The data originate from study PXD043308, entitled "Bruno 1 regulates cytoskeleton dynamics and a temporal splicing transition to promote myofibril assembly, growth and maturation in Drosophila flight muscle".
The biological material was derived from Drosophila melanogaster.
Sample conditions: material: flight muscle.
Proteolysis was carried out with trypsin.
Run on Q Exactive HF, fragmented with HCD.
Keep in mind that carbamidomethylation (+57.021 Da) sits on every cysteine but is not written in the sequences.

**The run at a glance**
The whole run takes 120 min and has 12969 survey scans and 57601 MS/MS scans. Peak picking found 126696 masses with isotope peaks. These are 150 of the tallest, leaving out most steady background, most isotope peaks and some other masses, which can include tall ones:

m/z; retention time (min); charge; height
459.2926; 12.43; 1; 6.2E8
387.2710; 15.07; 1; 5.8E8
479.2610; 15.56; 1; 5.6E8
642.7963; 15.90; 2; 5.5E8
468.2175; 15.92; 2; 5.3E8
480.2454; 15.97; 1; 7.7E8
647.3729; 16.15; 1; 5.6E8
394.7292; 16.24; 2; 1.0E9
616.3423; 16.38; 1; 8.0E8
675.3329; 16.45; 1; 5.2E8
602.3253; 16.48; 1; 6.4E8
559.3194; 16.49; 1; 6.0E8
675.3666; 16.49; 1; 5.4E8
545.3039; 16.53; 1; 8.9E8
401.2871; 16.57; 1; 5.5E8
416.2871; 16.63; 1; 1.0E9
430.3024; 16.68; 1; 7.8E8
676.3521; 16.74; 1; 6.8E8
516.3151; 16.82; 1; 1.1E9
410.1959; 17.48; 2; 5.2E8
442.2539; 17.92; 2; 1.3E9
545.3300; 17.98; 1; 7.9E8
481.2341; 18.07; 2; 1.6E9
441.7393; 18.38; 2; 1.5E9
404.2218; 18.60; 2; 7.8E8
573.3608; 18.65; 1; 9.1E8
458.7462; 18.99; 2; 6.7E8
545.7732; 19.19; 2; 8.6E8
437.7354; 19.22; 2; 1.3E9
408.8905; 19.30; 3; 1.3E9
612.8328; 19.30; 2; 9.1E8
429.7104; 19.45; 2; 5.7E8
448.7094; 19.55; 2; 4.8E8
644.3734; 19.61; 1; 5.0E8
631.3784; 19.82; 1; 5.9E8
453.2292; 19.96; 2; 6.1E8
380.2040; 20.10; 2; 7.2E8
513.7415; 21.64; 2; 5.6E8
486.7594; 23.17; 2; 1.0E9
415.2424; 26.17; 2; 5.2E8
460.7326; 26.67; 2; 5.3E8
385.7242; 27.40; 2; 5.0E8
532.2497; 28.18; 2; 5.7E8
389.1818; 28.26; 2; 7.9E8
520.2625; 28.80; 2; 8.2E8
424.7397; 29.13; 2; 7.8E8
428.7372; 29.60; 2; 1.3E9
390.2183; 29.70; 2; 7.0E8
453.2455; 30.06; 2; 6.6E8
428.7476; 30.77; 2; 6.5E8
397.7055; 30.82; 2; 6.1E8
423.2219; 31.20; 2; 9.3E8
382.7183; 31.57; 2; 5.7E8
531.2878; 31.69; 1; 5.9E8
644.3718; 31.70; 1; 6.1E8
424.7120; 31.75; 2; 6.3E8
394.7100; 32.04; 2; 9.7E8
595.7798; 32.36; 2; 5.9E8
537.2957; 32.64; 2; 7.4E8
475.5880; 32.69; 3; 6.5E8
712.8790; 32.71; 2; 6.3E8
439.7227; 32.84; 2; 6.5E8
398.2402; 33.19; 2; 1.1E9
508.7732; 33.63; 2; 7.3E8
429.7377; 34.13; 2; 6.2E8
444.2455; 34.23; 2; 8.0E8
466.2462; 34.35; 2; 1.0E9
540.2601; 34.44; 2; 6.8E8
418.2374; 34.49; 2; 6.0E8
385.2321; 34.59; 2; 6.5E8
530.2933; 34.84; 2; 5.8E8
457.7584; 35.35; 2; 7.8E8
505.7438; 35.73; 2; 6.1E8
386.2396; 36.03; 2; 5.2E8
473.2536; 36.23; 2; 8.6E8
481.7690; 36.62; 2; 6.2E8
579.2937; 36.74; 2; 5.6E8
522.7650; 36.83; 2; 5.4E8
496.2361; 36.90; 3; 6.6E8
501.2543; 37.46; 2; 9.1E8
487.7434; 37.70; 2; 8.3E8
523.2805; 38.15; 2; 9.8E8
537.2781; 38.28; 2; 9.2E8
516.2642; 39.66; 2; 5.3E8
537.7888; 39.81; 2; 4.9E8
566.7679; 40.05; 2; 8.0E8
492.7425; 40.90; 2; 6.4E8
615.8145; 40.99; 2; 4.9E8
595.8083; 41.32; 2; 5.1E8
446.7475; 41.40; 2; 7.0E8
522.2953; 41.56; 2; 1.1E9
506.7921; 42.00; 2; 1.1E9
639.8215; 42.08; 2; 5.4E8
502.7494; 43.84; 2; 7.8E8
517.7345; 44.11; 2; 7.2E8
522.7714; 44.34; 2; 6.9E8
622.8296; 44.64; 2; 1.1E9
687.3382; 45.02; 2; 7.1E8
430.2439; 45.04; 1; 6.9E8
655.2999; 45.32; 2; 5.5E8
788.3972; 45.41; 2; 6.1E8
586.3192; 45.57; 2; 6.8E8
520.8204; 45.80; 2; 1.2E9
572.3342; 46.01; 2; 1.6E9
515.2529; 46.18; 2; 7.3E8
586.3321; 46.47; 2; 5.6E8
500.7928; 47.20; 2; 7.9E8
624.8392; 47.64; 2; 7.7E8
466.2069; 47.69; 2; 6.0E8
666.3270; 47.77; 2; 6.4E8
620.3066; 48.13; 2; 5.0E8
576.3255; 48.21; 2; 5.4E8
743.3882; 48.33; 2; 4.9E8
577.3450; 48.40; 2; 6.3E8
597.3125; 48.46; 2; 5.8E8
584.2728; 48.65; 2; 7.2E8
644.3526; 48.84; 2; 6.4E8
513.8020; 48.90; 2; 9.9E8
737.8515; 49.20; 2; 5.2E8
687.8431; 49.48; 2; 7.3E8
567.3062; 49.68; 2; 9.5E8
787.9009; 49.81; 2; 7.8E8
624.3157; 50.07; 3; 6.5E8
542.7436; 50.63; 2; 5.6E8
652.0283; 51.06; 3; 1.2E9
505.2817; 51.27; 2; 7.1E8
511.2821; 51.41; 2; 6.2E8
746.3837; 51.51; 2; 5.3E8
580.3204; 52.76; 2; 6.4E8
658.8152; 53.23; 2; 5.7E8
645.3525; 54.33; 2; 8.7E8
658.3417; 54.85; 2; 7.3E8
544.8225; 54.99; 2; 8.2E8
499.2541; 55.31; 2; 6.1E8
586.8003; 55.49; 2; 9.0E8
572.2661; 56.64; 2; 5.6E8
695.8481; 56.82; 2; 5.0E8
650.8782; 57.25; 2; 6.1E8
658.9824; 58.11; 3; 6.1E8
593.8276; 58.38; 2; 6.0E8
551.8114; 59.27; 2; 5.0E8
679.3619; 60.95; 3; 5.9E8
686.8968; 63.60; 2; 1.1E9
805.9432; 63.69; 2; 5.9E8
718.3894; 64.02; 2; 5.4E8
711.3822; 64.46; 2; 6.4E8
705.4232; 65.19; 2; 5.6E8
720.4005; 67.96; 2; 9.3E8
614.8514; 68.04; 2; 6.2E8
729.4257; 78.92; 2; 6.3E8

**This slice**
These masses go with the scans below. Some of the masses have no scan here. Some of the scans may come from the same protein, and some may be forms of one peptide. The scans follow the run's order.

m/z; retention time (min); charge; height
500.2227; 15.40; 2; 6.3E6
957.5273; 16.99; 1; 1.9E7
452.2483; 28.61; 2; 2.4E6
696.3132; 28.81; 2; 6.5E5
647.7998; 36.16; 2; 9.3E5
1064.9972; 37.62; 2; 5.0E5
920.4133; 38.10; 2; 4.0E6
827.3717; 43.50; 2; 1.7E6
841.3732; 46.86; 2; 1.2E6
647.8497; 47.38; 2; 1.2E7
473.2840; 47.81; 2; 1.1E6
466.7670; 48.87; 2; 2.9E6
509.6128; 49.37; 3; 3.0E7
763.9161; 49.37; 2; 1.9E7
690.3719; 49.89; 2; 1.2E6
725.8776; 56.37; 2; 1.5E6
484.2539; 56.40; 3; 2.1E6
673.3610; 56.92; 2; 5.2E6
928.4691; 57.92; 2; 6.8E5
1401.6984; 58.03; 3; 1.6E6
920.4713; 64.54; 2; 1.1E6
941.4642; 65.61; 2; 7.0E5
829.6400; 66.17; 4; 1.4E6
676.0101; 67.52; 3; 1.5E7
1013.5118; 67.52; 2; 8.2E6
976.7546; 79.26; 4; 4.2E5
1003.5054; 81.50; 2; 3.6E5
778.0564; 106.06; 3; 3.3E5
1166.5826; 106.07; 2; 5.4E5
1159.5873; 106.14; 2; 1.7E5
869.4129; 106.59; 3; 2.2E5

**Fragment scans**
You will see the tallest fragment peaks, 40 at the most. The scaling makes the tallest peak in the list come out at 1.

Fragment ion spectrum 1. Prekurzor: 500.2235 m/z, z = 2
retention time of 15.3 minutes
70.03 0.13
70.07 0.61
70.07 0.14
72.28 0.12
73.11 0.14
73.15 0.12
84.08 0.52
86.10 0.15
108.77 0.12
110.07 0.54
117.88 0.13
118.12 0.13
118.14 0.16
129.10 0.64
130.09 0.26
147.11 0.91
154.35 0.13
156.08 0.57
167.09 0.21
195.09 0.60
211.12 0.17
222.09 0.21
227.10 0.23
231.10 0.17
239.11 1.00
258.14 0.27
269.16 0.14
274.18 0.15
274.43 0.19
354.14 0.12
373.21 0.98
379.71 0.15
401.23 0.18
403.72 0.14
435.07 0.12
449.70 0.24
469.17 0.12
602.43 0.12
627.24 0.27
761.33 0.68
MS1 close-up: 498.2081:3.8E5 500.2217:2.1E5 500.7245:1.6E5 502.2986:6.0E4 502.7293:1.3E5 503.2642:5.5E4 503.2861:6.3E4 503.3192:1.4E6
Candidates: unknown

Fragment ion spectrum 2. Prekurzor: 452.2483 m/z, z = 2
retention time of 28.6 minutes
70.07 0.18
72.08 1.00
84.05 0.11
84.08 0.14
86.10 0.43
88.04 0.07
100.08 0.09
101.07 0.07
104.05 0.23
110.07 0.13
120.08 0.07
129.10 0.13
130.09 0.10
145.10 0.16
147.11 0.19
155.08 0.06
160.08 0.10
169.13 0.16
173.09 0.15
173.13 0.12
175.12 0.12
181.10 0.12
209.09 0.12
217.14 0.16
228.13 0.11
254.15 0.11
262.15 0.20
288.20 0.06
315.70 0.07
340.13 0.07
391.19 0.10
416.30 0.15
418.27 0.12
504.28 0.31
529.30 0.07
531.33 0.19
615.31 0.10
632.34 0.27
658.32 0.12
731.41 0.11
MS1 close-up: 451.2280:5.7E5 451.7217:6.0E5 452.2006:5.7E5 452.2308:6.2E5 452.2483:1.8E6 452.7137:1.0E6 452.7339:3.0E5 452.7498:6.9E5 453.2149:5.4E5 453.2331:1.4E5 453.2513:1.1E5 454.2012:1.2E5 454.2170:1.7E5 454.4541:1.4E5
Candidates:
1) ATVQLESR	very strong
Fragment assignments:
- imm. V, 72.08
- imm. E-18, 84.05
- imm. L/I, 86.10
- imm. Q, 101.07
- a(2), 145.10
- b(2)-18, 155.08
- b(2), 173.09
- y(1), 175.12
- internal-VQ, 228.13
- b(3)-18, 254.15
- y(2), 262.15
- y(3), 391.19
- y(4), 504.28
- y(5)-17, 615.31
- y(5), 632.34
- y(6), 731.41

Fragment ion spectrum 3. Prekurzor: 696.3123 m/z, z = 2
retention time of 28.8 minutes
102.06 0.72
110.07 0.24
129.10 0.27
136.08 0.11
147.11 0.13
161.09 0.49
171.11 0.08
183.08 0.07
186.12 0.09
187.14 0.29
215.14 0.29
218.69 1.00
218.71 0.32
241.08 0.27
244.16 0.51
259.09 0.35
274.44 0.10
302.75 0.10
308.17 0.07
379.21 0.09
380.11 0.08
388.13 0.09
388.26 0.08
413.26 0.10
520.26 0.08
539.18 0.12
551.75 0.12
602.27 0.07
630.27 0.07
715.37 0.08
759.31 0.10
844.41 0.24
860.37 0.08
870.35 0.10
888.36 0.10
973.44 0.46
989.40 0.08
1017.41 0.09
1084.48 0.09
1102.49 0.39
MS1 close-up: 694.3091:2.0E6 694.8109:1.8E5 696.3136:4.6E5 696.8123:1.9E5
Candidates: not identified

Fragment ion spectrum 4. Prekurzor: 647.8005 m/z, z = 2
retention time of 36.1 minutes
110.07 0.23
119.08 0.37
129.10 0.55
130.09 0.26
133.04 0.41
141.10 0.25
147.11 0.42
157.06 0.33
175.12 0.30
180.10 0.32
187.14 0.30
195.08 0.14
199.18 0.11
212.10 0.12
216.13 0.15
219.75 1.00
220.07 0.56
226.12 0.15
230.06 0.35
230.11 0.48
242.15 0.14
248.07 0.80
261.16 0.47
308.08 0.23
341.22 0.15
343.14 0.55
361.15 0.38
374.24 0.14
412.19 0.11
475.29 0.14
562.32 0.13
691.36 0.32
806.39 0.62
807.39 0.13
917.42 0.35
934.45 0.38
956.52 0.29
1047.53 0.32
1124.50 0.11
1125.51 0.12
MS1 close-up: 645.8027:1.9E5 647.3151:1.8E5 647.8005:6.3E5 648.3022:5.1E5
Candidates:
1) CSLQDESTLNK	very strong
Fragment assignments:
- y(1)-18, 129.10
- y(1)-17, 130.09
- a(1), 133.04
- y(1), 147.11
- a(2), 220.07
- b(2)-18, 230.06
- internal-LQ, 242.15
- b(2), 248.07
- y(2), 261.16
- b(3)-18, 343.14
- b(3), 361.15
- y(3), 374.24
- y(4), 475.29
- y(5), 562.32
- y(6), 691.36
- y(7), 806.39
- y(8)-17, 917.42
- y(8), 934.45
- y(9), 1047.53

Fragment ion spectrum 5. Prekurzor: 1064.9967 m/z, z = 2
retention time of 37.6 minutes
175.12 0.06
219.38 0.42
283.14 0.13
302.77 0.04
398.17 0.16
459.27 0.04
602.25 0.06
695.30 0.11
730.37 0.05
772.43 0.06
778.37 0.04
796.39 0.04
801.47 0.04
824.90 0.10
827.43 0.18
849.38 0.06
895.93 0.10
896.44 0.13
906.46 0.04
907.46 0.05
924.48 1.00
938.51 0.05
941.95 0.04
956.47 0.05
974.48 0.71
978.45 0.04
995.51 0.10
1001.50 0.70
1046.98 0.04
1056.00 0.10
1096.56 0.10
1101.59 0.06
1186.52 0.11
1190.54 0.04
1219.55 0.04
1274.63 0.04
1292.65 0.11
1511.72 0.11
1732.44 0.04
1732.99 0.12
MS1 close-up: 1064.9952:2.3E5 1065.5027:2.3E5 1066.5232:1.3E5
Candidates:
1) MNFSHGSHEYHAATVANVR as its M+1 isotope	strong
Fragment assignments:
- y(1), 175.12
- y(4), 459.27
- y(8), 801.47
- y(15)^2+, 824.90
- y(9), 938.51
- y(17)^2+, 941.95
- parent-17^2+, 1056.00
- y(10), 1101.59
- y(14), 1511.72

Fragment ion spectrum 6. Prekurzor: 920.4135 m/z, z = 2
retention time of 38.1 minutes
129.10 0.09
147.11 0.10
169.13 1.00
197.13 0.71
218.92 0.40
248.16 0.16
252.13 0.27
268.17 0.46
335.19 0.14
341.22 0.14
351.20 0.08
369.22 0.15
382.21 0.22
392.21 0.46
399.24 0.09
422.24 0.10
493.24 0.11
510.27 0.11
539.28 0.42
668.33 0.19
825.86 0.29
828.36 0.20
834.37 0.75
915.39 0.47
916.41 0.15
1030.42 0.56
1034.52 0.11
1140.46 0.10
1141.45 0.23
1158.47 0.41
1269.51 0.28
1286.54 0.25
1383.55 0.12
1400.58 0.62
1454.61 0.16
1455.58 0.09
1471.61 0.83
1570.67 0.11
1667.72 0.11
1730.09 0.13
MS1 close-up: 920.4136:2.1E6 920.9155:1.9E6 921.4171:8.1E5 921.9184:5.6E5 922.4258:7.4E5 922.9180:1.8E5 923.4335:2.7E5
Candidates:
1) ATPVANQQDSCEFGSTK	very strong
Fragment assignments:
- y(1)-18, 129.10
- y(1), 147.11
- internal-PV-28, 169.13
- internal-PV, 197.13
- y(2), 248.16
- b(3)-18, 252.13
- internal-PVA, 268.17
- y(3), 335.19
- a(4), 341.22
- b(4)-18, 351.20
- b(4), 369.22
- internal-PVAN, 382.21
- y(4), 392.21
- b(5)-18, 422.24
- internal-PVANQ, 510.27
- y(5), 539.28
- y(6), 668.33
- y(15)-17^2+, 825.86
- y(7), 828.36
- y(15)^2+, 834.37
- y(8), 915.39
- y(9), 1030.42
- y(10)-18, 1140.46
- y(10)-17, 1141.45
- y(10), 1158.47
- y(11)-17, 1269.51
- y(11), 1286.54
- y(12)-17, 1383.55
- y(12), 1400.58
- y(13), 1471.61
- y(14), 1570.67

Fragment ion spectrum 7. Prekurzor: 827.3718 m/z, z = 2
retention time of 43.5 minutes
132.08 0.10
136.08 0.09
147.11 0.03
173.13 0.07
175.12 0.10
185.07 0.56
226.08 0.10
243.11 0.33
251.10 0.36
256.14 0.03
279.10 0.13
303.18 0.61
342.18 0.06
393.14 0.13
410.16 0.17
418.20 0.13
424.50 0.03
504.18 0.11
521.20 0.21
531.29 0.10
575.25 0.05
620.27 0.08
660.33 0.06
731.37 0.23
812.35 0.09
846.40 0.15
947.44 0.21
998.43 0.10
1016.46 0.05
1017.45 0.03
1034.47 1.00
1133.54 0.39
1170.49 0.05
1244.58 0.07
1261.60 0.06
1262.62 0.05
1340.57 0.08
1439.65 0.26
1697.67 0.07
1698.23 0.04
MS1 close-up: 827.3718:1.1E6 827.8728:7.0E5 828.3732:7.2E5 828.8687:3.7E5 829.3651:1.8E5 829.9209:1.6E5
Candidates:
1) DYNQVSTDAEIDQR	very strong
Fragment assignments:
- imm. Y, 136.08
- y(1), 175.12
- internal-NQ, 243.11
- a(2), 251.10
- b(2), 279.10
- y(2), 303.18
- internal-NQV, 342.18
- b(3), 393.14
- y(3), 418.20
- b(4)-17, 504.18
- b(4), 521.20
- y(4), 531.29
- b(5), 620.27
- y(5), 660.33
- y(6), 731.37
- y(7), 846.40
- y(8), 947.44
- y(9)-18, 1016.46
- y(9)-17, 1017.45
- y(9), 1034.47
- y(10), 1133.54
- y(11)-17, 1244.58
- y(11), 1261.60

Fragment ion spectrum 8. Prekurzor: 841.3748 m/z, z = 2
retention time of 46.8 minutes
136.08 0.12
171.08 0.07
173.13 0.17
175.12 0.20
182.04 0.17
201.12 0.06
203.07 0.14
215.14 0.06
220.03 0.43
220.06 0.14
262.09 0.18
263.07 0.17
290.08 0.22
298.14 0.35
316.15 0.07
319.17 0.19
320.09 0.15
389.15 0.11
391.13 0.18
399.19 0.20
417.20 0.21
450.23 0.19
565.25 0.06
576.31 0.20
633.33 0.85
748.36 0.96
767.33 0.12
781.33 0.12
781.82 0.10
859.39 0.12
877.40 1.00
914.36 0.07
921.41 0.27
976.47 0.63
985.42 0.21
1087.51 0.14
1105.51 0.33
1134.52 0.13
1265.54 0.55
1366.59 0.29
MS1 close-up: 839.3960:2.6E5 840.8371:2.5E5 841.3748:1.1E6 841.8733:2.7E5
Candidates:
1) DSLTCEVEN[+0.9840]GGSLGSR	very strong
Fragment assignments:
- internal-SL-28, 173.13
- y(1), 175.12
- internal-SL, 201.12
- b(2), 203.07
- internal-LT, 215.14
- internal-TC, 262.09
- internal-CE, 290.08
- b(3)-18, 298.14
- b(3), 316.15
- y(3), 319.17
- internal-CEV, 389.15
- internal-TCE, 391.13
- b(4)-18, 399.19
- b(4), 417.20
- y(6), 576.31
- y(7), 633.33
- y(8), 748.36
- y(9)-18, 859.39
- y(9), 877.40
- y(10), 976.47
- y(11)-18, 1087.51
- y(11), 1105.51
- y(12), 1265.54
- y(13), 1366.59

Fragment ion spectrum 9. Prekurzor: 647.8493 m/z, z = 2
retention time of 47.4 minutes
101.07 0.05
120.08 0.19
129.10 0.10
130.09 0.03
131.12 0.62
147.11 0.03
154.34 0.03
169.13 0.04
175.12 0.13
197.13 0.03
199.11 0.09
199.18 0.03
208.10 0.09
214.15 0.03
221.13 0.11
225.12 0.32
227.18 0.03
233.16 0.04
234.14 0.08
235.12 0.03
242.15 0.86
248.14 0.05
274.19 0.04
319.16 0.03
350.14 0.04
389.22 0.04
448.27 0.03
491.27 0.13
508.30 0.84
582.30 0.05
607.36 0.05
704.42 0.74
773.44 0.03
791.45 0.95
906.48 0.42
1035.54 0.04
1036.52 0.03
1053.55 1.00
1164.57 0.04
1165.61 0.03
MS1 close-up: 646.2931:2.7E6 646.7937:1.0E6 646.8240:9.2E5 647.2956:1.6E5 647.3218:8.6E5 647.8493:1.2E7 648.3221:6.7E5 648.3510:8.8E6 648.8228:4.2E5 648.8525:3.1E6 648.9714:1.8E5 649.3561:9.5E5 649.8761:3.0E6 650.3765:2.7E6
Candidates:
1) LQFDSPVPHVR	very strong
Fragment assignments:
- imm. Q, 101.07
- imm. F, 120.08
- internal-PV-28, 169.13
- y(1), 175.12
- internal-PV, 197.13
- a(2), 214.15
- b(2)-17, 225.12
- internal-PH, 235.12
- b(2), 242.15
- y(2), 274.19
- internal-FDS, 350.14
- b(3), 389.22
- y(4)-17, 491.27
- y(4), 508.30
- y(10)-18^2+, 582.30
- y(5), 607.36
- y(6), 704.42
- y(7)-18, 773.44
- y(7), 791.45
- y(8), 906.48
- y(9)-18, 1035.54
- y(9)-17, 1036.52
- y(9), 1053.55
- y(10)-17, 1164.57

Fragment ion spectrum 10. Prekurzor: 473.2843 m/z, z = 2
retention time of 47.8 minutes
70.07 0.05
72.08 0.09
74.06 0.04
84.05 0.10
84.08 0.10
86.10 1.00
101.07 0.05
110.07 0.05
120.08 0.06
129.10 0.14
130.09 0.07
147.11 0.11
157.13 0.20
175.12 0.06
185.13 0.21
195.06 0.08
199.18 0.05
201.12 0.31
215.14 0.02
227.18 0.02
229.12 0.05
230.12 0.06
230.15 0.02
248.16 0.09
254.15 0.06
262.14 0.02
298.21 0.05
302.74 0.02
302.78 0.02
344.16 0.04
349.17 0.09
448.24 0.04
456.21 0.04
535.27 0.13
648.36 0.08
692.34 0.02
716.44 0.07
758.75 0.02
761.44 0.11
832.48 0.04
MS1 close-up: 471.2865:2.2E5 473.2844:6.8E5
Candidates:
1) IALLSVSDK	very strong
Fragment assignments:
- imm. V, 72.08
- imm. K-17, 84.08
- imm. L/I, 86.10
- y(1)-18, 129.10
- y(1)-17, 130.09
- y(1), 147.11
- a(2), 157.13
- b(2), 185.13
- internal-LL-28, 199.18
- internal-LS, 201.12
- internal-LL, 227.18
- y(2), 262.14
- b(3), 298.21
- y(3), 349.17
- y(4), 448.24
- y(5), 535.27
- y(6), 648.36
- y(7), 761.44
- y(8), 832.48

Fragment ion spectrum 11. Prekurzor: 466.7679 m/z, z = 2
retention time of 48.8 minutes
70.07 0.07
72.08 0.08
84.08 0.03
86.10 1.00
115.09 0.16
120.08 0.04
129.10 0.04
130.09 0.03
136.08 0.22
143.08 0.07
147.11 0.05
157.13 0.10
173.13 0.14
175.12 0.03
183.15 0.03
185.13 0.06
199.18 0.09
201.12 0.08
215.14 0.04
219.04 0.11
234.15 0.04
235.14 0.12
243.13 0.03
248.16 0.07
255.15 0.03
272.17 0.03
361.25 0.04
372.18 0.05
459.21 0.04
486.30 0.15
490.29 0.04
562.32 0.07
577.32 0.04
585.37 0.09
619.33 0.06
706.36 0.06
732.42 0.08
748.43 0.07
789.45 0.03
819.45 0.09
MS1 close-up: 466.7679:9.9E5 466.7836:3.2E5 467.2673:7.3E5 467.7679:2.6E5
Candidates:
1) LSLEEITK	very strong
Fragment assignments:
- imm. K-17, 84.08
- imm. L/I, 86.10
- y(1)-18, 129.10
- y(1)-17, 130.09
- y(1), 147.11
- a(2), 173.13
- b(2), 201.12
- internal-IT, 215.14
- internal-LE, 243.13
- y(2), 248.16
- y(3), 361.25
- internal-LEE, 372.18
- internal-SLEE, 459.21
- y(4), 490.29
- y(5), 619.33
- y(6), 732.42
- y(7), 819.45

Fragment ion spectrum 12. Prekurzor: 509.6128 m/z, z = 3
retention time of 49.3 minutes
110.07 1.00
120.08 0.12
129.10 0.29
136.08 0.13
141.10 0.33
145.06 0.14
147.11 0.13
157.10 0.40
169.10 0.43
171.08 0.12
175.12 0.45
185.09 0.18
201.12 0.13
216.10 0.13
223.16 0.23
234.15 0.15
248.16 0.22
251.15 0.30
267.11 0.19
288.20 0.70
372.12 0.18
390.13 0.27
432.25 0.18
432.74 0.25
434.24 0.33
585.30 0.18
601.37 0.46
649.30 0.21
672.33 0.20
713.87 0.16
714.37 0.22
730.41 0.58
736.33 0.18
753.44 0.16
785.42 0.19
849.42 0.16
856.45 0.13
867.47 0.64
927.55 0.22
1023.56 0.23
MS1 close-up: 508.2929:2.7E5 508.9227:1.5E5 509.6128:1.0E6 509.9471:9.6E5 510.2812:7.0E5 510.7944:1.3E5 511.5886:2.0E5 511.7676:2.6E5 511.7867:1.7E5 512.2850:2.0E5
Candidates:
1) LGYEHPVAIALDTK	weak
Fragment assignments:
- imm. H, 110.07
- y(1)-18, 129.10
- imm. Y, 136.08
- y(1), 147.11
- y(2), 248.16
- b(8)-18, 849.42
- y(9), 927.55

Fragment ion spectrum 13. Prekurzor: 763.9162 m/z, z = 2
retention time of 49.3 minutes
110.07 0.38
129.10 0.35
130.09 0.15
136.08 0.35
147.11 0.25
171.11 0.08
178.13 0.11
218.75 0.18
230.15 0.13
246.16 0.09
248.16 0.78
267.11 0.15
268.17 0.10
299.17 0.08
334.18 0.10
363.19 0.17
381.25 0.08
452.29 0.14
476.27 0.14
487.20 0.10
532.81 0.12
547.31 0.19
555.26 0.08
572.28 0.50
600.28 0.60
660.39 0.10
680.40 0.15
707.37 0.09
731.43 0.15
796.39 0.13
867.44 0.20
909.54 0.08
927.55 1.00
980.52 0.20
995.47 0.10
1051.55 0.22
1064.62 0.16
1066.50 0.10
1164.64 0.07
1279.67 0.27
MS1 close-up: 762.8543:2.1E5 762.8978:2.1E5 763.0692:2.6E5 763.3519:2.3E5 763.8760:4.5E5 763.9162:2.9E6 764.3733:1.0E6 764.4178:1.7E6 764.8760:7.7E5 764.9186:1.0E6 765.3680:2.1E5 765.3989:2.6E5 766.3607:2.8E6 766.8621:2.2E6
Candidates:
1) LGYEHPVAIALDTK	very strong
Fragment assignments:
- imm. H, 110.07
- y(1)-18, 129.10
- y(1)-17, 130.09
- imm. Y, 136.08
- y(1), 147.11
- b(2), 171.11
- y(2)-18, 230.15
- y(2), 248.16
- internal-EH, 267.11
- internal-PVA, 268.17
- b(3), 334.18
- y(3), 363.19
- internal-PVAI, 381.25
- internal-PVAIA, 452.29
- y(4), 476.27
- internal-GYEH, 487.20
- y(10)^2+, 532.81
- y(5), 547.31
- a(5), 572.28
- b(5), 600.28
- y(6), 660.39
- y(13)^2+, 707.37
- y(7), 731.43
- b(8), 867.44
- y(9)-18, 909.54
- y(9), 927.55
- b(9), 980.52
- b(10), 1051.55
- y(10), 1064.62
- b(11), 1164.64
- b(12), 1279.67

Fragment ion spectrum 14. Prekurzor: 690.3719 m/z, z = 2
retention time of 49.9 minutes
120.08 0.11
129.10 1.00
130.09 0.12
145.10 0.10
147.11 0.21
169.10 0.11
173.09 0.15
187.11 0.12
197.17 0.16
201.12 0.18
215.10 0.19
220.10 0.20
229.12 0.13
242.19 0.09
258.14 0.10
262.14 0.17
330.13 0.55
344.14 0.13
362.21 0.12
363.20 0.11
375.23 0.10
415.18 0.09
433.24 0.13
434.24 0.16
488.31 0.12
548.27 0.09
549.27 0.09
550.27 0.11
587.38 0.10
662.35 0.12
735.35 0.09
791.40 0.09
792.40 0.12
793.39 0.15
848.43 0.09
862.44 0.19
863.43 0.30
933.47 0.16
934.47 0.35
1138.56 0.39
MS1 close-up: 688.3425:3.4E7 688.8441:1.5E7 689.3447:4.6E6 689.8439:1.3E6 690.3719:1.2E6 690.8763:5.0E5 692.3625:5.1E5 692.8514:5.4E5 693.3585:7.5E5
Candidates:
1) KISADYDVLLDK	very strong
Fragment assignments:
- y(1)-18, 129.10
- y(1)-17, 130.09
- y(1), 147.11
- b(2), 242.19
- y(2), 262.14
- y(3), 375.23
- y(7)^2+, 433.24
- y(4), 488.31
- y(5), 587.38
- b(7), 793.39
- y(7)-17, 848.43
- y(10), 1138.56

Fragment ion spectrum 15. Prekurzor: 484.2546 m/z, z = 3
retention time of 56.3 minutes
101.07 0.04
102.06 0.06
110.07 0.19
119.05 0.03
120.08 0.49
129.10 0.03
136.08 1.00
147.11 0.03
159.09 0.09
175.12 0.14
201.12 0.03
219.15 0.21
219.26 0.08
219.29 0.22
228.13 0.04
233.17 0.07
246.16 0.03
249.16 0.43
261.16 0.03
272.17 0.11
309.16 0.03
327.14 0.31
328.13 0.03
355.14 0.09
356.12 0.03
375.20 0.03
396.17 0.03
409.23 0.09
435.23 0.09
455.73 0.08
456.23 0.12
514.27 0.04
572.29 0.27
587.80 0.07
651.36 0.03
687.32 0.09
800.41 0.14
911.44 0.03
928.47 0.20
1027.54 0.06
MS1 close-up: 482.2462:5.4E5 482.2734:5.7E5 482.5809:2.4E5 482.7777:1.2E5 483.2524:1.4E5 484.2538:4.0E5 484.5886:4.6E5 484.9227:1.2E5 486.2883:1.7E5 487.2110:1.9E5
Candidates:
1) YLFVQLDHYPR	very strong
Fragment assignments:
- imm. Q, 101.07
- imm. H, 110.07
- imm. F, 120.08
- imm. Y, 136.08
- y(1), 175.12
- internal-VQ, 228.13
- internal-LF-28, 233.17
- a(2), 249.16
- internal-LF, 261.16
- y(2), 272.17
- internal-FVQ, 375.20
- y(3), 435.23
- y(7)-18^2+, 455.73
- y(8)^2+, 514.27
- y(4), 572.29
- y(9)^2+, 587.80
- y(5), 687.32
- y(6), 800.41
- y(7)-17, 911.44
- y(7), 928.47
- y(8), 1027.54

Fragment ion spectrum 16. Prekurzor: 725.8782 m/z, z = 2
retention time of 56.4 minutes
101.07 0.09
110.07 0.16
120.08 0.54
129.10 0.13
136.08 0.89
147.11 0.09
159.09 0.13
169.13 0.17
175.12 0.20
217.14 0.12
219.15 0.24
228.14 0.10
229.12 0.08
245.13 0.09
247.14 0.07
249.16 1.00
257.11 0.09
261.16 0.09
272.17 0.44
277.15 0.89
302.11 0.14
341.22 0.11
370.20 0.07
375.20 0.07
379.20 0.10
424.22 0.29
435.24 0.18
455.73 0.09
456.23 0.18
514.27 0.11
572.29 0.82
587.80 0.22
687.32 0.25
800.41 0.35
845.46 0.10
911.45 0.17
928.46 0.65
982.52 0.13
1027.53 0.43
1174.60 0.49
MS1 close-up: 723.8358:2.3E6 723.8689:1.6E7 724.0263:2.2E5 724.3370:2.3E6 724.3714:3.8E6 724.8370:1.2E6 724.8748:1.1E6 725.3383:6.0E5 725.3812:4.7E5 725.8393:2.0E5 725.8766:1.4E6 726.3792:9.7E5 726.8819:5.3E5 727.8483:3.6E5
The same neutral mass as scan 15, at another charge and at about the same time. The peaks in common include that scan's y(3), y(4), y(5), y(6), y(7), y(8), y(8)^2+ and y(9)^2+.
Candidates:
1) YLFVQLDHYPR	very strong
Fragment assignments:
- imm. Q, 101.07
- imm. H, 110.07
- imm. F, 120.08
- imm. Y, 136.08
- y(1), 175.12
- internal-FV-28, 219.15
- internal-VQ, 228.14
- internal-LD, 229.12
- internal-FV, 247.14
- a(2), 249.16
- internal-LF, 261.16
- y(2), 272.17
- b(2), 277.15
- internal-VQL, 341.22
- internal-FVQ, 375.20
- b(3), 424.22
- y(3), 435.24
- y(7)-18^2+, 455.73
- y(7)-17^2+, 456.23
- y(8)^2+, 514.27
- y(4), 572.29
- y(9)^2+, 587.80
- y(5), 687.32
- y(6), 800.41
- y(7), 928.46
- y(8), 1027.53
- y(9), 1174.60

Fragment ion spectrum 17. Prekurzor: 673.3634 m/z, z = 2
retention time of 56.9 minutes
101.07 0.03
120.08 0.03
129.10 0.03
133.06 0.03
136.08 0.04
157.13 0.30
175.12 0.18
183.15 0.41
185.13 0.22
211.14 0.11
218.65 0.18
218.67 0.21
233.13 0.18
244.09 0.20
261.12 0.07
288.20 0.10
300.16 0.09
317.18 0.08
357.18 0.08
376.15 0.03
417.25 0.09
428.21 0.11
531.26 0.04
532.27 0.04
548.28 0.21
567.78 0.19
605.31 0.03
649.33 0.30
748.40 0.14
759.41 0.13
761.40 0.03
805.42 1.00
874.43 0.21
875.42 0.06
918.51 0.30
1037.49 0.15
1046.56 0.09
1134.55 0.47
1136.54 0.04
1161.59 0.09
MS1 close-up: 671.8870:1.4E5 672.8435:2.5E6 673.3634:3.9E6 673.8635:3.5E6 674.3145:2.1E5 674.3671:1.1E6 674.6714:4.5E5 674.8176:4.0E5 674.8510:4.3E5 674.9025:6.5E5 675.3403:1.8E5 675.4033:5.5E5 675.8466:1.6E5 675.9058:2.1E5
Candidates:
1) ALDQLGVTPFER	strong
Fragment assignments:
- imm. Q, 101.07
- imm. F, 120.08
- a(2), 157.13
- y(1), 175.12
- b(2), 185.13
- internal-DQ, 244.09
- b(3), 300.16
- internal-LDQ, 357.18
- b(4), 428.21
- y(4)-17, 531.26
- y(4), 548.28
- y(5), 649.33
- y(6), 748.40
- y(7), 805.42
- y(8), 918.51
- y(9), 1046.56
- y(10), 1161.59

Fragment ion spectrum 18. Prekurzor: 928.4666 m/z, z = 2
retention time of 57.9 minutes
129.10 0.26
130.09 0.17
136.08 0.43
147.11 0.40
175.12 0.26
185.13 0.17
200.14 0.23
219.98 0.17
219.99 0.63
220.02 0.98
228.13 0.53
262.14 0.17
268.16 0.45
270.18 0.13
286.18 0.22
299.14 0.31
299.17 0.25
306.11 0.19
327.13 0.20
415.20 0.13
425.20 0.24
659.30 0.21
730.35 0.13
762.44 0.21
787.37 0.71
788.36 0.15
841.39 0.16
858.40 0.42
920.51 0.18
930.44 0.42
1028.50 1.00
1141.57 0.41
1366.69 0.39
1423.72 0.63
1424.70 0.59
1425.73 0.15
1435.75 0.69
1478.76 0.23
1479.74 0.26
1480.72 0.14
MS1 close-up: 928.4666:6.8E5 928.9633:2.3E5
Candidates:
1) LATM[+15.9949]GPQLVAAGASFYDK	very strong
Fragment assignments:
- y(1)-18, 129.10
- y(1)-17, 130.09
- imm. Y, 136.08
- y(1), 147.11
- b(2), 185.13
- y(2), 262.14
- b(3)-18, 268.16
- b(3), 286.18
- internal-VAAG, 299.17
- internal-TM[+15.9949]G, 306.11
- b(4)-18, 415.20
- y(3), 425.20
- y(5), 659.30
- y(6), 730.35
- y(7), 787.37
- y(8)-17, 841.39
- y(8), 858.40
- y(10), 1028.50
- y(11), 1141.57
- y(13), 1366.69
- y(14), 1423.72

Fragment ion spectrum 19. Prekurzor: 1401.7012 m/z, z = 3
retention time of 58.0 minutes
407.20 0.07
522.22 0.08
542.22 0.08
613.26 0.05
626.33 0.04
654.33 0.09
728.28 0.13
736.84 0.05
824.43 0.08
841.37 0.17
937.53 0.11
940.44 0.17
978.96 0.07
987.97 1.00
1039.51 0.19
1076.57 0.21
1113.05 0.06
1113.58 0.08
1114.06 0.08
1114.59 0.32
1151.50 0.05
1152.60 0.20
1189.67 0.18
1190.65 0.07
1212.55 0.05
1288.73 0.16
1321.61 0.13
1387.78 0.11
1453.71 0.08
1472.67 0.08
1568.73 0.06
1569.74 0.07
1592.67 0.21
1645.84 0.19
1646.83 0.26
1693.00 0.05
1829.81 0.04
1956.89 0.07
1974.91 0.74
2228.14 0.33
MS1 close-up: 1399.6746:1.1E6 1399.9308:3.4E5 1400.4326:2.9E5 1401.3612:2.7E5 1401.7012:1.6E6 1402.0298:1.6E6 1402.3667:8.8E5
Candidates: unknown

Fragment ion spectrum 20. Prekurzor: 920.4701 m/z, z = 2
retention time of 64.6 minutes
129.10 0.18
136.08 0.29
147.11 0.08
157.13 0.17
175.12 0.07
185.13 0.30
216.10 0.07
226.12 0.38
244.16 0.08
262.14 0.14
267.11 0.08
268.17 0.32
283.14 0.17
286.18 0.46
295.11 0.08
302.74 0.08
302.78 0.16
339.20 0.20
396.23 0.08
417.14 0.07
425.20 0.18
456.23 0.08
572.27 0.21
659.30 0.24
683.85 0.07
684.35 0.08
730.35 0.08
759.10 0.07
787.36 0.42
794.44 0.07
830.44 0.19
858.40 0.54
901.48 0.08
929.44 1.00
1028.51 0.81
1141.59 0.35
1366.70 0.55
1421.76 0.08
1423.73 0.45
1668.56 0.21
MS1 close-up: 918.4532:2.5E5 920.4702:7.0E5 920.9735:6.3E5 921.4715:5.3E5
Against scan 18, this peptide measures about 15.99 Da lighter. Recurring here: scan 18's y(5), y(6), y(7), y(8), y(10), y(11), y(13) and y(14).
Candidates:
1) LATMGPQLVAAGASFYDK	very strong
Fragment assignments:
- y(1)-18, 129.10
- imm. Y, 136.08
- y(1), 147.11
- a(2), 157.13
- b(2), 185.13
- internal-GAS, 216.10
- internal-PQ, 226.12
- y(2), 262.14
- b(3)-18, 268.17
- internal-GPQ, 283.14
- b(3), 286.18
- internal-PQL, 339.20
- internal-GPQL, 396.23
- y(3), 425.20
- b(5)-18, 456.23
- y(4), 572.27
- y(5), 659.30
- y(13)^2+, 683.85
- y(6), 730.35
- y(7), 787.36
- b(8)-18, 794.44
- y(8), 858.40
- y(9), 929.44
- y(10), 1028.51
- y(11), 1141.59
- y(13), 1366.70
- y(14), 1423.73

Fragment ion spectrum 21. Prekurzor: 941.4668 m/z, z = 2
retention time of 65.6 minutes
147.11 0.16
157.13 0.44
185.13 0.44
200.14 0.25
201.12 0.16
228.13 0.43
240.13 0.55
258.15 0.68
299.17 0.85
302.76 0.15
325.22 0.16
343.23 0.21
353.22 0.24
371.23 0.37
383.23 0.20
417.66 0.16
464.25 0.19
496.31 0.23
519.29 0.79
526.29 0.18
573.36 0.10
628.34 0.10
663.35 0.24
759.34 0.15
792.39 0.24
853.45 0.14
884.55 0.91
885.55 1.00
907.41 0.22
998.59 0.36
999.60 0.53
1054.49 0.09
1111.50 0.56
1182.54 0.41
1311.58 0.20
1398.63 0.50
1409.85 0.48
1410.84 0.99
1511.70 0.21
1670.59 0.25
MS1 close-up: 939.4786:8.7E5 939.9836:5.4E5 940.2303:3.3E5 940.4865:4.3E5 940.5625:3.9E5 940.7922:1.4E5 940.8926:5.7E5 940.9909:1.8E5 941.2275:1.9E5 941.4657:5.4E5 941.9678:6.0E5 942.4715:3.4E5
Candidates:
1) IGSLLSEAGFDEGSPFQK	very strong
Fragment assignments:
- y(1), 147.11
- b(3)-18, 240.13
- b(3), 258.15
- a(4), 343.23
- b(4)-18, 353.22
- b(4), 371.23
- y(4), 519.29
- y(6), 663.35
- y(7), 792.39
- y(8), 907.41
- y(9), 1054.49
- y(10), 1111.50
- y(11), 1182.54
- y(12), 1311.58
- y(13), 1398.63
- y(14), 1511.70

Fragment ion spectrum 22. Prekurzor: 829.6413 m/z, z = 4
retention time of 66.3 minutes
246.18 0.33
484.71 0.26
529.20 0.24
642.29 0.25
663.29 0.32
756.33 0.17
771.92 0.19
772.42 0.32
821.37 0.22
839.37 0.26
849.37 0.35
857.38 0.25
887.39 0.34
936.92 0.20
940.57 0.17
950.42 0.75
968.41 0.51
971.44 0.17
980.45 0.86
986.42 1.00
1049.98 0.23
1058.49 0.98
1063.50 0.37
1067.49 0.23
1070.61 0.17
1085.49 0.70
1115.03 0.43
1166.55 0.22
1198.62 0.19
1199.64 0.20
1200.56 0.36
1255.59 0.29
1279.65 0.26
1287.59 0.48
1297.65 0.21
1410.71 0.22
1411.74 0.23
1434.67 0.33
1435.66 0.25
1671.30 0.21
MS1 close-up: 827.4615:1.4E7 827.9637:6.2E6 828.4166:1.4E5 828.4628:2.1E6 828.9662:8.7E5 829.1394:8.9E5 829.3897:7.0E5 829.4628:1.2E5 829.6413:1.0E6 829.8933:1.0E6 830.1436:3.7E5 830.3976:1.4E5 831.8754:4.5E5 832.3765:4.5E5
Candidates:
1) EFHDINTEVLGVSVDSHFSHLTWCNVDR as its M+2 isotope	very strong
Fragment assignments:
- b(8)-18^2+, 484.71
- b(4), 529.20
- b(5), 642.29
- y(5), 663.29
- b(6), 756.33
- y(13)-17^2+, 821.37
- b(7)-18, 839.37
- y(6), 849.37
- b(7), 857.38
- y(14)^2+, 887.39
- y(15)^2+, 936.92
- y(7), 950.42
- b(8)-18, 968.41
- y(16)-18^2+, 971.44
- y(16)^2+, 980.45
- b(8), 986.42
- y(18)-17^2+, 1049.98
- y(18)^2+, 1058.49
- y(8), 1063.50
- b(9)-18, 1067.49
- b(9), 1085.49
- y(19)^2+, 1115.03
- y(9), 1200.56
- b(11), 1255.59
- y(10), 1287.59

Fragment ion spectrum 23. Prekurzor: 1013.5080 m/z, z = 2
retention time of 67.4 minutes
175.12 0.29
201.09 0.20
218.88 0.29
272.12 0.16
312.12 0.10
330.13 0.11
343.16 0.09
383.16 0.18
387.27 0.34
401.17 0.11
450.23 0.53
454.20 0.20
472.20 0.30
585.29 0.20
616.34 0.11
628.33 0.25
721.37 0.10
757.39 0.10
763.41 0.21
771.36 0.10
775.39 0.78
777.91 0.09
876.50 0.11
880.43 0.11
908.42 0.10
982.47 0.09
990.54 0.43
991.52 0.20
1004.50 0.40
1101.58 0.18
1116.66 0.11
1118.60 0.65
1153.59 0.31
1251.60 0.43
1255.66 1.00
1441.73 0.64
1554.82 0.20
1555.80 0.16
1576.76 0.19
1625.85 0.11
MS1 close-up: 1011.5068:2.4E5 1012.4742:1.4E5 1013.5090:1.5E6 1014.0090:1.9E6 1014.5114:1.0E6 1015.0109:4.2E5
Candidates:
1) EAEAALWHQNLFNDLVR	very strong
Fragment assignments:
- y(1), 175.12
- b(2), 201.09
- internal-AEA, 272.12
- b(3)-18, 312.12
- b(3), 330.13
- internal-NDL, 343.16
- b(4)-18, 383.16
- y(3), 387.27
- b(4), 401.17
- b(5)-18, 454.20
- b(5), 472.20
- b(6), 585.29
- y(5), 616.34
- y(10)^2+, 628.33
- y(11)^2+, 721.37
- y(6), 763.41
- b(7), 771.36
- y(12)^2+, 777.91
- y(7), 876.50
- a(8), 880.43
- b(8), 908.42
- y(8), 990.54
- parent-18^2+, 1004.50
- y(9)-17, 1101.58
- y(9), 1118.60
- y(10), 1255.66
- y(11), 1441.73
- y(12), 1554.82
- y(13), 1625.85

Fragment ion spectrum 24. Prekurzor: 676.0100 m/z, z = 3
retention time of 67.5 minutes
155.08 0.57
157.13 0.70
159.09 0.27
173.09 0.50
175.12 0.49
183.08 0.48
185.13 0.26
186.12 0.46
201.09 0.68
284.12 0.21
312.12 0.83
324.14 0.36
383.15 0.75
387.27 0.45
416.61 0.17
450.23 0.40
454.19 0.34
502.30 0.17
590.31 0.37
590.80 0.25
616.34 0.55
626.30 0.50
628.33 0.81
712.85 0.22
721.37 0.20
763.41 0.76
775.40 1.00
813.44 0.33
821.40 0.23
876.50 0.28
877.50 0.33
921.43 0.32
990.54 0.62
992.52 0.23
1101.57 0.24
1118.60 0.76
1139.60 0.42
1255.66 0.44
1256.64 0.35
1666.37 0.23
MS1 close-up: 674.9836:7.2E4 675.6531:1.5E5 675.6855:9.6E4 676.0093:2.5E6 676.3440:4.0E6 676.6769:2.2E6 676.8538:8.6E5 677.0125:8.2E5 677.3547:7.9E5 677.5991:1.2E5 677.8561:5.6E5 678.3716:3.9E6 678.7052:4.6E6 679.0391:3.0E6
The same neutral mass as scan 23, in a different charge state and at about the same time. Recurring here: that scan's y(5), y(6), y(7), y(8), y(9), y(10), y(10)^2+ and y(11)^2+.
Candidates:
1) EAEAALWHQNLFNDLVR	very strong
Fragment assignments:
- internal-AL-28, 157.13
- imm. W, 159.09
- a(2), 173.09
- y(1), 175.12
- b(2)-18, 183.08
- internal-AL, 185.13
- b(2), 201.09
- b(3)-18, 312.12
- internal-WH, 324.14
- b(4)-18, 383.15
- y(3), 387.27
- b(5)-18, 454.19
- y(4), 502.30
- y(5), 616.34
- y(10)^2+, 628.33
- y(11)-17^2+, 712.85
- y(11)^2+, 721.37
- y(6), 763.41
- y(13)^2+, 813.44
- y(7), 876.50
- y(8), 990.54
- y(9)-17, 1101.57
- y(9), 1118.60
- y(10), 1255.66

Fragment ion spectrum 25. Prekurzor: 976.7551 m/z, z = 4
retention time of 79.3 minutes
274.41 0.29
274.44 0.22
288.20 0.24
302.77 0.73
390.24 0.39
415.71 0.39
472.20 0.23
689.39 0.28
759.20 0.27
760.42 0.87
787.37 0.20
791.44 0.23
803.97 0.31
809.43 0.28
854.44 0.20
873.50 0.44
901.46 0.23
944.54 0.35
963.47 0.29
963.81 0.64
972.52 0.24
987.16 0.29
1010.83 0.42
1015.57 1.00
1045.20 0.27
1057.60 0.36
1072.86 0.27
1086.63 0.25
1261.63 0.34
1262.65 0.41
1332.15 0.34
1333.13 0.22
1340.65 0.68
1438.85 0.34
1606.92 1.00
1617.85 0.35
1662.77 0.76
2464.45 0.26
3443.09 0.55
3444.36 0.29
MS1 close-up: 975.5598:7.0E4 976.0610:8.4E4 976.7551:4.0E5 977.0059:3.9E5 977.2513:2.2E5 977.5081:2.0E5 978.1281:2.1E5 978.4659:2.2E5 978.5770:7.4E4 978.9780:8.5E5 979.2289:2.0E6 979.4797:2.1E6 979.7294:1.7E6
Candidates:
1) EAEAALWHQNLFNDLVRGAGTIDASHAAAIAAVEAATK as its M+1 isotope	strong
Fragment assignments:
- y(4), 390.24
- b(5), 472.20
- y(7), 689.39
- y(8), 760.42
- y(9), 873.50
- y(10), 944.54
- b(27)^3+, 963.47
- b(27)^3+ 13C, 963.81
- b(28)^3+, 987.16
- b(29)^3+, 1010.83
- y(11), 1015.57
- y(12), 1086.63
- b(23)^2+, 1261.63
- b(25)-17^2+, 1332.15
- b(25)^2+, 1340.65

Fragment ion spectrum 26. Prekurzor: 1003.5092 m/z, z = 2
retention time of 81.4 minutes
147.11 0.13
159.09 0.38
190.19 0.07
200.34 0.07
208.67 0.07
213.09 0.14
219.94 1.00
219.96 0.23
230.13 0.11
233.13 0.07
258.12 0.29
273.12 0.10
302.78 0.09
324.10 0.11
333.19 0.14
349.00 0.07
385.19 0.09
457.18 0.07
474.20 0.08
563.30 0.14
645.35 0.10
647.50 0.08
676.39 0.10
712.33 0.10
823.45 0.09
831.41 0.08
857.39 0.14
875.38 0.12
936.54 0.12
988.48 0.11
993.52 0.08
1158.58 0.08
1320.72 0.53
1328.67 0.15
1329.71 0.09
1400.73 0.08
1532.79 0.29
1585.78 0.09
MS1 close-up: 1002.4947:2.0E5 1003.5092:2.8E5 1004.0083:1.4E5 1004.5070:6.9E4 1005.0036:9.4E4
Candidates:
1) WATDPDPGMVLFLSTIDK	strong
Fragment assignments:
- y(1), 147.11
- imm. W, 159.09
- a(2), 230.13
- b(2), 258.12
- internal-PGMV, 385.19
- b(4), 474.20
- y(5), 563.30
- y(6), 676.39
- y(7), 823.45
- y(8), 936.54
- y(12), 1320.72
- y(14), 1532.79

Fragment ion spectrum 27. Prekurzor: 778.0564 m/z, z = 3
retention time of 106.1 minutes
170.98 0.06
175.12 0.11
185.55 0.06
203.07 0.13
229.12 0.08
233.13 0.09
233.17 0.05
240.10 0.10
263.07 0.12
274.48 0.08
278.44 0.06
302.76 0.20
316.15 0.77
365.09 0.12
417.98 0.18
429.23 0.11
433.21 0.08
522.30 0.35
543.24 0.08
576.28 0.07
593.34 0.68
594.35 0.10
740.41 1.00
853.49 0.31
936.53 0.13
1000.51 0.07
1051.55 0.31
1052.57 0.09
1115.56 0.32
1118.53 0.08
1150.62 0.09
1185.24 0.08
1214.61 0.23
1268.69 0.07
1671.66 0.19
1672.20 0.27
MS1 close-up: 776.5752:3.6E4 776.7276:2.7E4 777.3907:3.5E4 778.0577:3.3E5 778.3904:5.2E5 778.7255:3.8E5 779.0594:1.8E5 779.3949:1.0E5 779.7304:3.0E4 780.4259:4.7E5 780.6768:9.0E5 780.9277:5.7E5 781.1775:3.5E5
Candidates:
1) SDLLFGVEQEVDM[+15.9949]IFASFIR	very strong
Fragment assignments:
- y(1), 175.12
- b(2), 203.07
- internal-DL, 229.12
- internal-DM[+15.9949], 263.07
- b(3), 316.15
- b(4), 429.23
- internal-FGVE, 433.21
- y(4), 522.30
- y(5), 593.34
- y(6), 740.41
- y(7), 853.49
- y(8)-64, 936.53
- y(8), 1000.51
- y(9)-64, 1051.55
- y(9), 1115.56
- b(10), 1118.53
- y(10)-64, 1150.62
- y(10), 1214.61

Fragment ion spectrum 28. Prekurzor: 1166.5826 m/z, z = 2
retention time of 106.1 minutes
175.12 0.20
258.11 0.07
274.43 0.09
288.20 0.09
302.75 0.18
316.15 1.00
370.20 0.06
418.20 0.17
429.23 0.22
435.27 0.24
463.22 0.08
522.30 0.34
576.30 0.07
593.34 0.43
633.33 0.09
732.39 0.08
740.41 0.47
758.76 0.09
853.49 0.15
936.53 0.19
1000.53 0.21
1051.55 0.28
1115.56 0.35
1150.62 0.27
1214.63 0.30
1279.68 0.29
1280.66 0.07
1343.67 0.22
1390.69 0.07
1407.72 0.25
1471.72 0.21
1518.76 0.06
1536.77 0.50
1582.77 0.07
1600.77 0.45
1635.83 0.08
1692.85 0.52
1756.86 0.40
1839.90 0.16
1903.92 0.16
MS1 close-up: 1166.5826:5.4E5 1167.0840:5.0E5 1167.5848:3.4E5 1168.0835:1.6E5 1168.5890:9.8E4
The same neutral mass as scan 27, at another charge and at about the same time. Shared peaks include scan 27's y(1), y(4), y(5), y(6), y(7), y(8), y(9) and y(10).
Candidates:
1) SDLLFGVEQEVDM[+15.9949]IFASFIR	very strong
Fragment assignments:
- y(1), 175.12
- internal-EQ, 258.11
- y(2), 288.20
- b(3), 316.15
- b(4), 429.23
- y(3), 435.27
- y(4), 522.30
- b(5), 576.30
- y(5), 593.34
- b(6), 633.33
- b(7), 732.39
- y(6), 740.41
- y(7), 853.49
- y(8)-64, 936.53
- y(8), 1000.53
- y(9)-64, 1051.55
- y(9), 1115.56
- y(10)-64, 1150.62
- y(10), 1214.63
- y(11), 1343.67
- y(12), 1471.72
- y(13)-64, 1536.77
- y(13)-18, 1582.77
- y(13), 1600.77
- y(14)-64, 1635.83
- y(15)-64, 1692.85
- y(15), 1756.86
- y(16), 1903.92

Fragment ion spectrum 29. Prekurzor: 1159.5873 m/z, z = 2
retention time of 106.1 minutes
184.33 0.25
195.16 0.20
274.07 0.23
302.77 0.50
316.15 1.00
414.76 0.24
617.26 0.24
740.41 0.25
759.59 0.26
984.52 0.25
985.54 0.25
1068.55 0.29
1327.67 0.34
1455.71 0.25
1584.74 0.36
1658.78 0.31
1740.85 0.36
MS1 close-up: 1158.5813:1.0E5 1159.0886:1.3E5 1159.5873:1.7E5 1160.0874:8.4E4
Candidates:
1) SDLLFGVEQEVDMIFASFIR as its M+2 isotope	strong
Fragment assignments:
- b(3), 316.15
- y(6), 740.41
- y(8), 984.52
- y(11), 1327.67
- y(12), 1455.71
- y(13), 1584.74
- y(15), 1740.85

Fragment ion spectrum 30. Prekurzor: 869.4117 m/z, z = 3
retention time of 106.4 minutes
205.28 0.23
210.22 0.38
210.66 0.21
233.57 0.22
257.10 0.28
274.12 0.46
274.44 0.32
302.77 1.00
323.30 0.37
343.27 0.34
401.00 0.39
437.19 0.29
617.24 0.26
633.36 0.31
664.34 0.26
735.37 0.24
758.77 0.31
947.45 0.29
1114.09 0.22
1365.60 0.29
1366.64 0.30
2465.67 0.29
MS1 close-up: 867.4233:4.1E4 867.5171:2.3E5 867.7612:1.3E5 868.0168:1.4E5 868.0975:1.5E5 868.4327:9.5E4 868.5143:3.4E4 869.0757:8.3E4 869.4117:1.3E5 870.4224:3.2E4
Candidates: none found

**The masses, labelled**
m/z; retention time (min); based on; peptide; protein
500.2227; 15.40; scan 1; unknown; -
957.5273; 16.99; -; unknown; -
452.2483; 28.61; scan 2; ATVQLESR; Mitochondrial import inner membrane translocase subunit Tim21 (Q9VMR0)
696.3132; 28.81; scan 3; unknown; -
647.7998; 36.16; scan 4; CSLQDESTLNK; Nuak
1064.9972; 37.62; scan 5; MNFSHGSHEYHAATVANVR as its M+1 isotope; Pyk
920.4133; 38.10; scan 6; ATPVANQQDSCEFGSTK; Mpcp2
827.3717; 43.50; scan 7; DYNQVSTDAEIDQR; RH47216p (A1Z9W2)
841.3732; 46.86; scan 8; DSLTCEVEN[+0.9840]GGSLGSR; Pyk
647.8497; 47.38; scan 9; LQFDSPVPHVR; Pyk
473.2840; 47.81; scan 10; IALLSVSDK; Bifunctional purine biosynthesis protein ATIC (Q9VC18)
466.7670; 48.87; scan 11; LSLEEITK; GlyRS
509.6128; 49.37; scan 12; LGYEHPVAIALDTK (uncertain); Pyk, if the peptide is right
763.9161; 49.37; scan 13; LGYEHPVAIALDTK; Pyk
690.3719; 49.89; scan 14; KISADYDVLLDK; Prx3
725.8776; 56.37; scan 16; YLFVQLDHYPR; Mitochondrial import inner membrane translocase subunit Tim21 (Q9VMR0)
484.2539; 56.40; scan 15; YLFVQLDHYPR; Mitochondrial import inner membrane translocase subunit Tim21 (Q9VMR0)
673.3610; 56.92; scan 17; ALDQLGVTPFER; RH47216p (A1Z9W2)
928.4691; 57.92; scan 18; LATM[+15.9949]GPQLVAAGASFYDK; RH47216p (A1Z9W2)
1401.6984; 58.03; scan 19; unknown; -
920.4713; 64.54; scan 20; LATMGPQLVAAGASFYDK; RH47216p (A1Z9W2)
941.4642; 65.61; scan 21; IGSLLSEAGFDEGSPFQK; Nuak
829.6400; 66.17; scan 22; EFHDINTEVLGVSVDSHFSHLTWCNVDR as its M+2 isotope; Prx3
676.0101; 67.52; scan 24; EAEAALWHQNLFNDLVR; Pyk
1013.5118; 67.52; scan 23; EAEAALWHQNLFNDLVR; Pyk
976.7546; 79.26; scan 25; EAEAALWHQNLFNDLVRGAGTIDASHAAAIAAVEAATK as its M+1 isotope; Pyk
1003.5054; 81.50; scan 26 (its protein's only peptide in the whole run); WATDPDPGMVLFLSTIDK; dally (rests on one peptide)
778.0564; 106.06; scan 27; SDLLFGVEQEVDM[+15.9949]IFASFIR; Pyk
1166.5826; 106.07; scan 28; SDLLFGVEQEVDM[+15.9949]IFASFIR; Pyk
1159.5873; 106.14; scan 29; SDLLFGVEQEVDMIFASFIR as its M+2 isotope; Pyk
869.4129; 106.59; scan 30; unknown; -

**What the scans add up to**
- Scans 2, 15 and 16: 2 peptides of Mitochondrial import inner membrane translocase subunit Tim21 (Dmel\CG7382, Q9VMR0). These scans cover residues 172-179 and 190-200 of its 236 residues.
- Scans 4 and 21: 2 peptides of Nuak family kinase, isoform M (Nuak, A0A6H2EG35). These scans cover residues 597-607 and 1240-1257 of its 2803 residues.
- Scans 5, 8, 9, 13, 23, 24, 25, 27, 28 and 29: 7 peptides of Pyruvate kinase (Pyk, O62619). These scans cover residues 36-46, 77-95, 105-118, 194-209, 230-249 and 387-424 of its 533 residues. Scan 12 may belong here too.
- Scans 7, 17, 18 and 20: 3 peptides of RH47216p (CG10220, A1Z9W2). These scans cover residues 76-87 and 232-263 of its 320 residues.
- Scans 14 and 22: 2 peptides of Thioredoxin-dependent peroxide reductase, mitochondrial (Prx3, Q9VEJ0). These scans cover residues 98-125 and 144-155 of its 234 residues.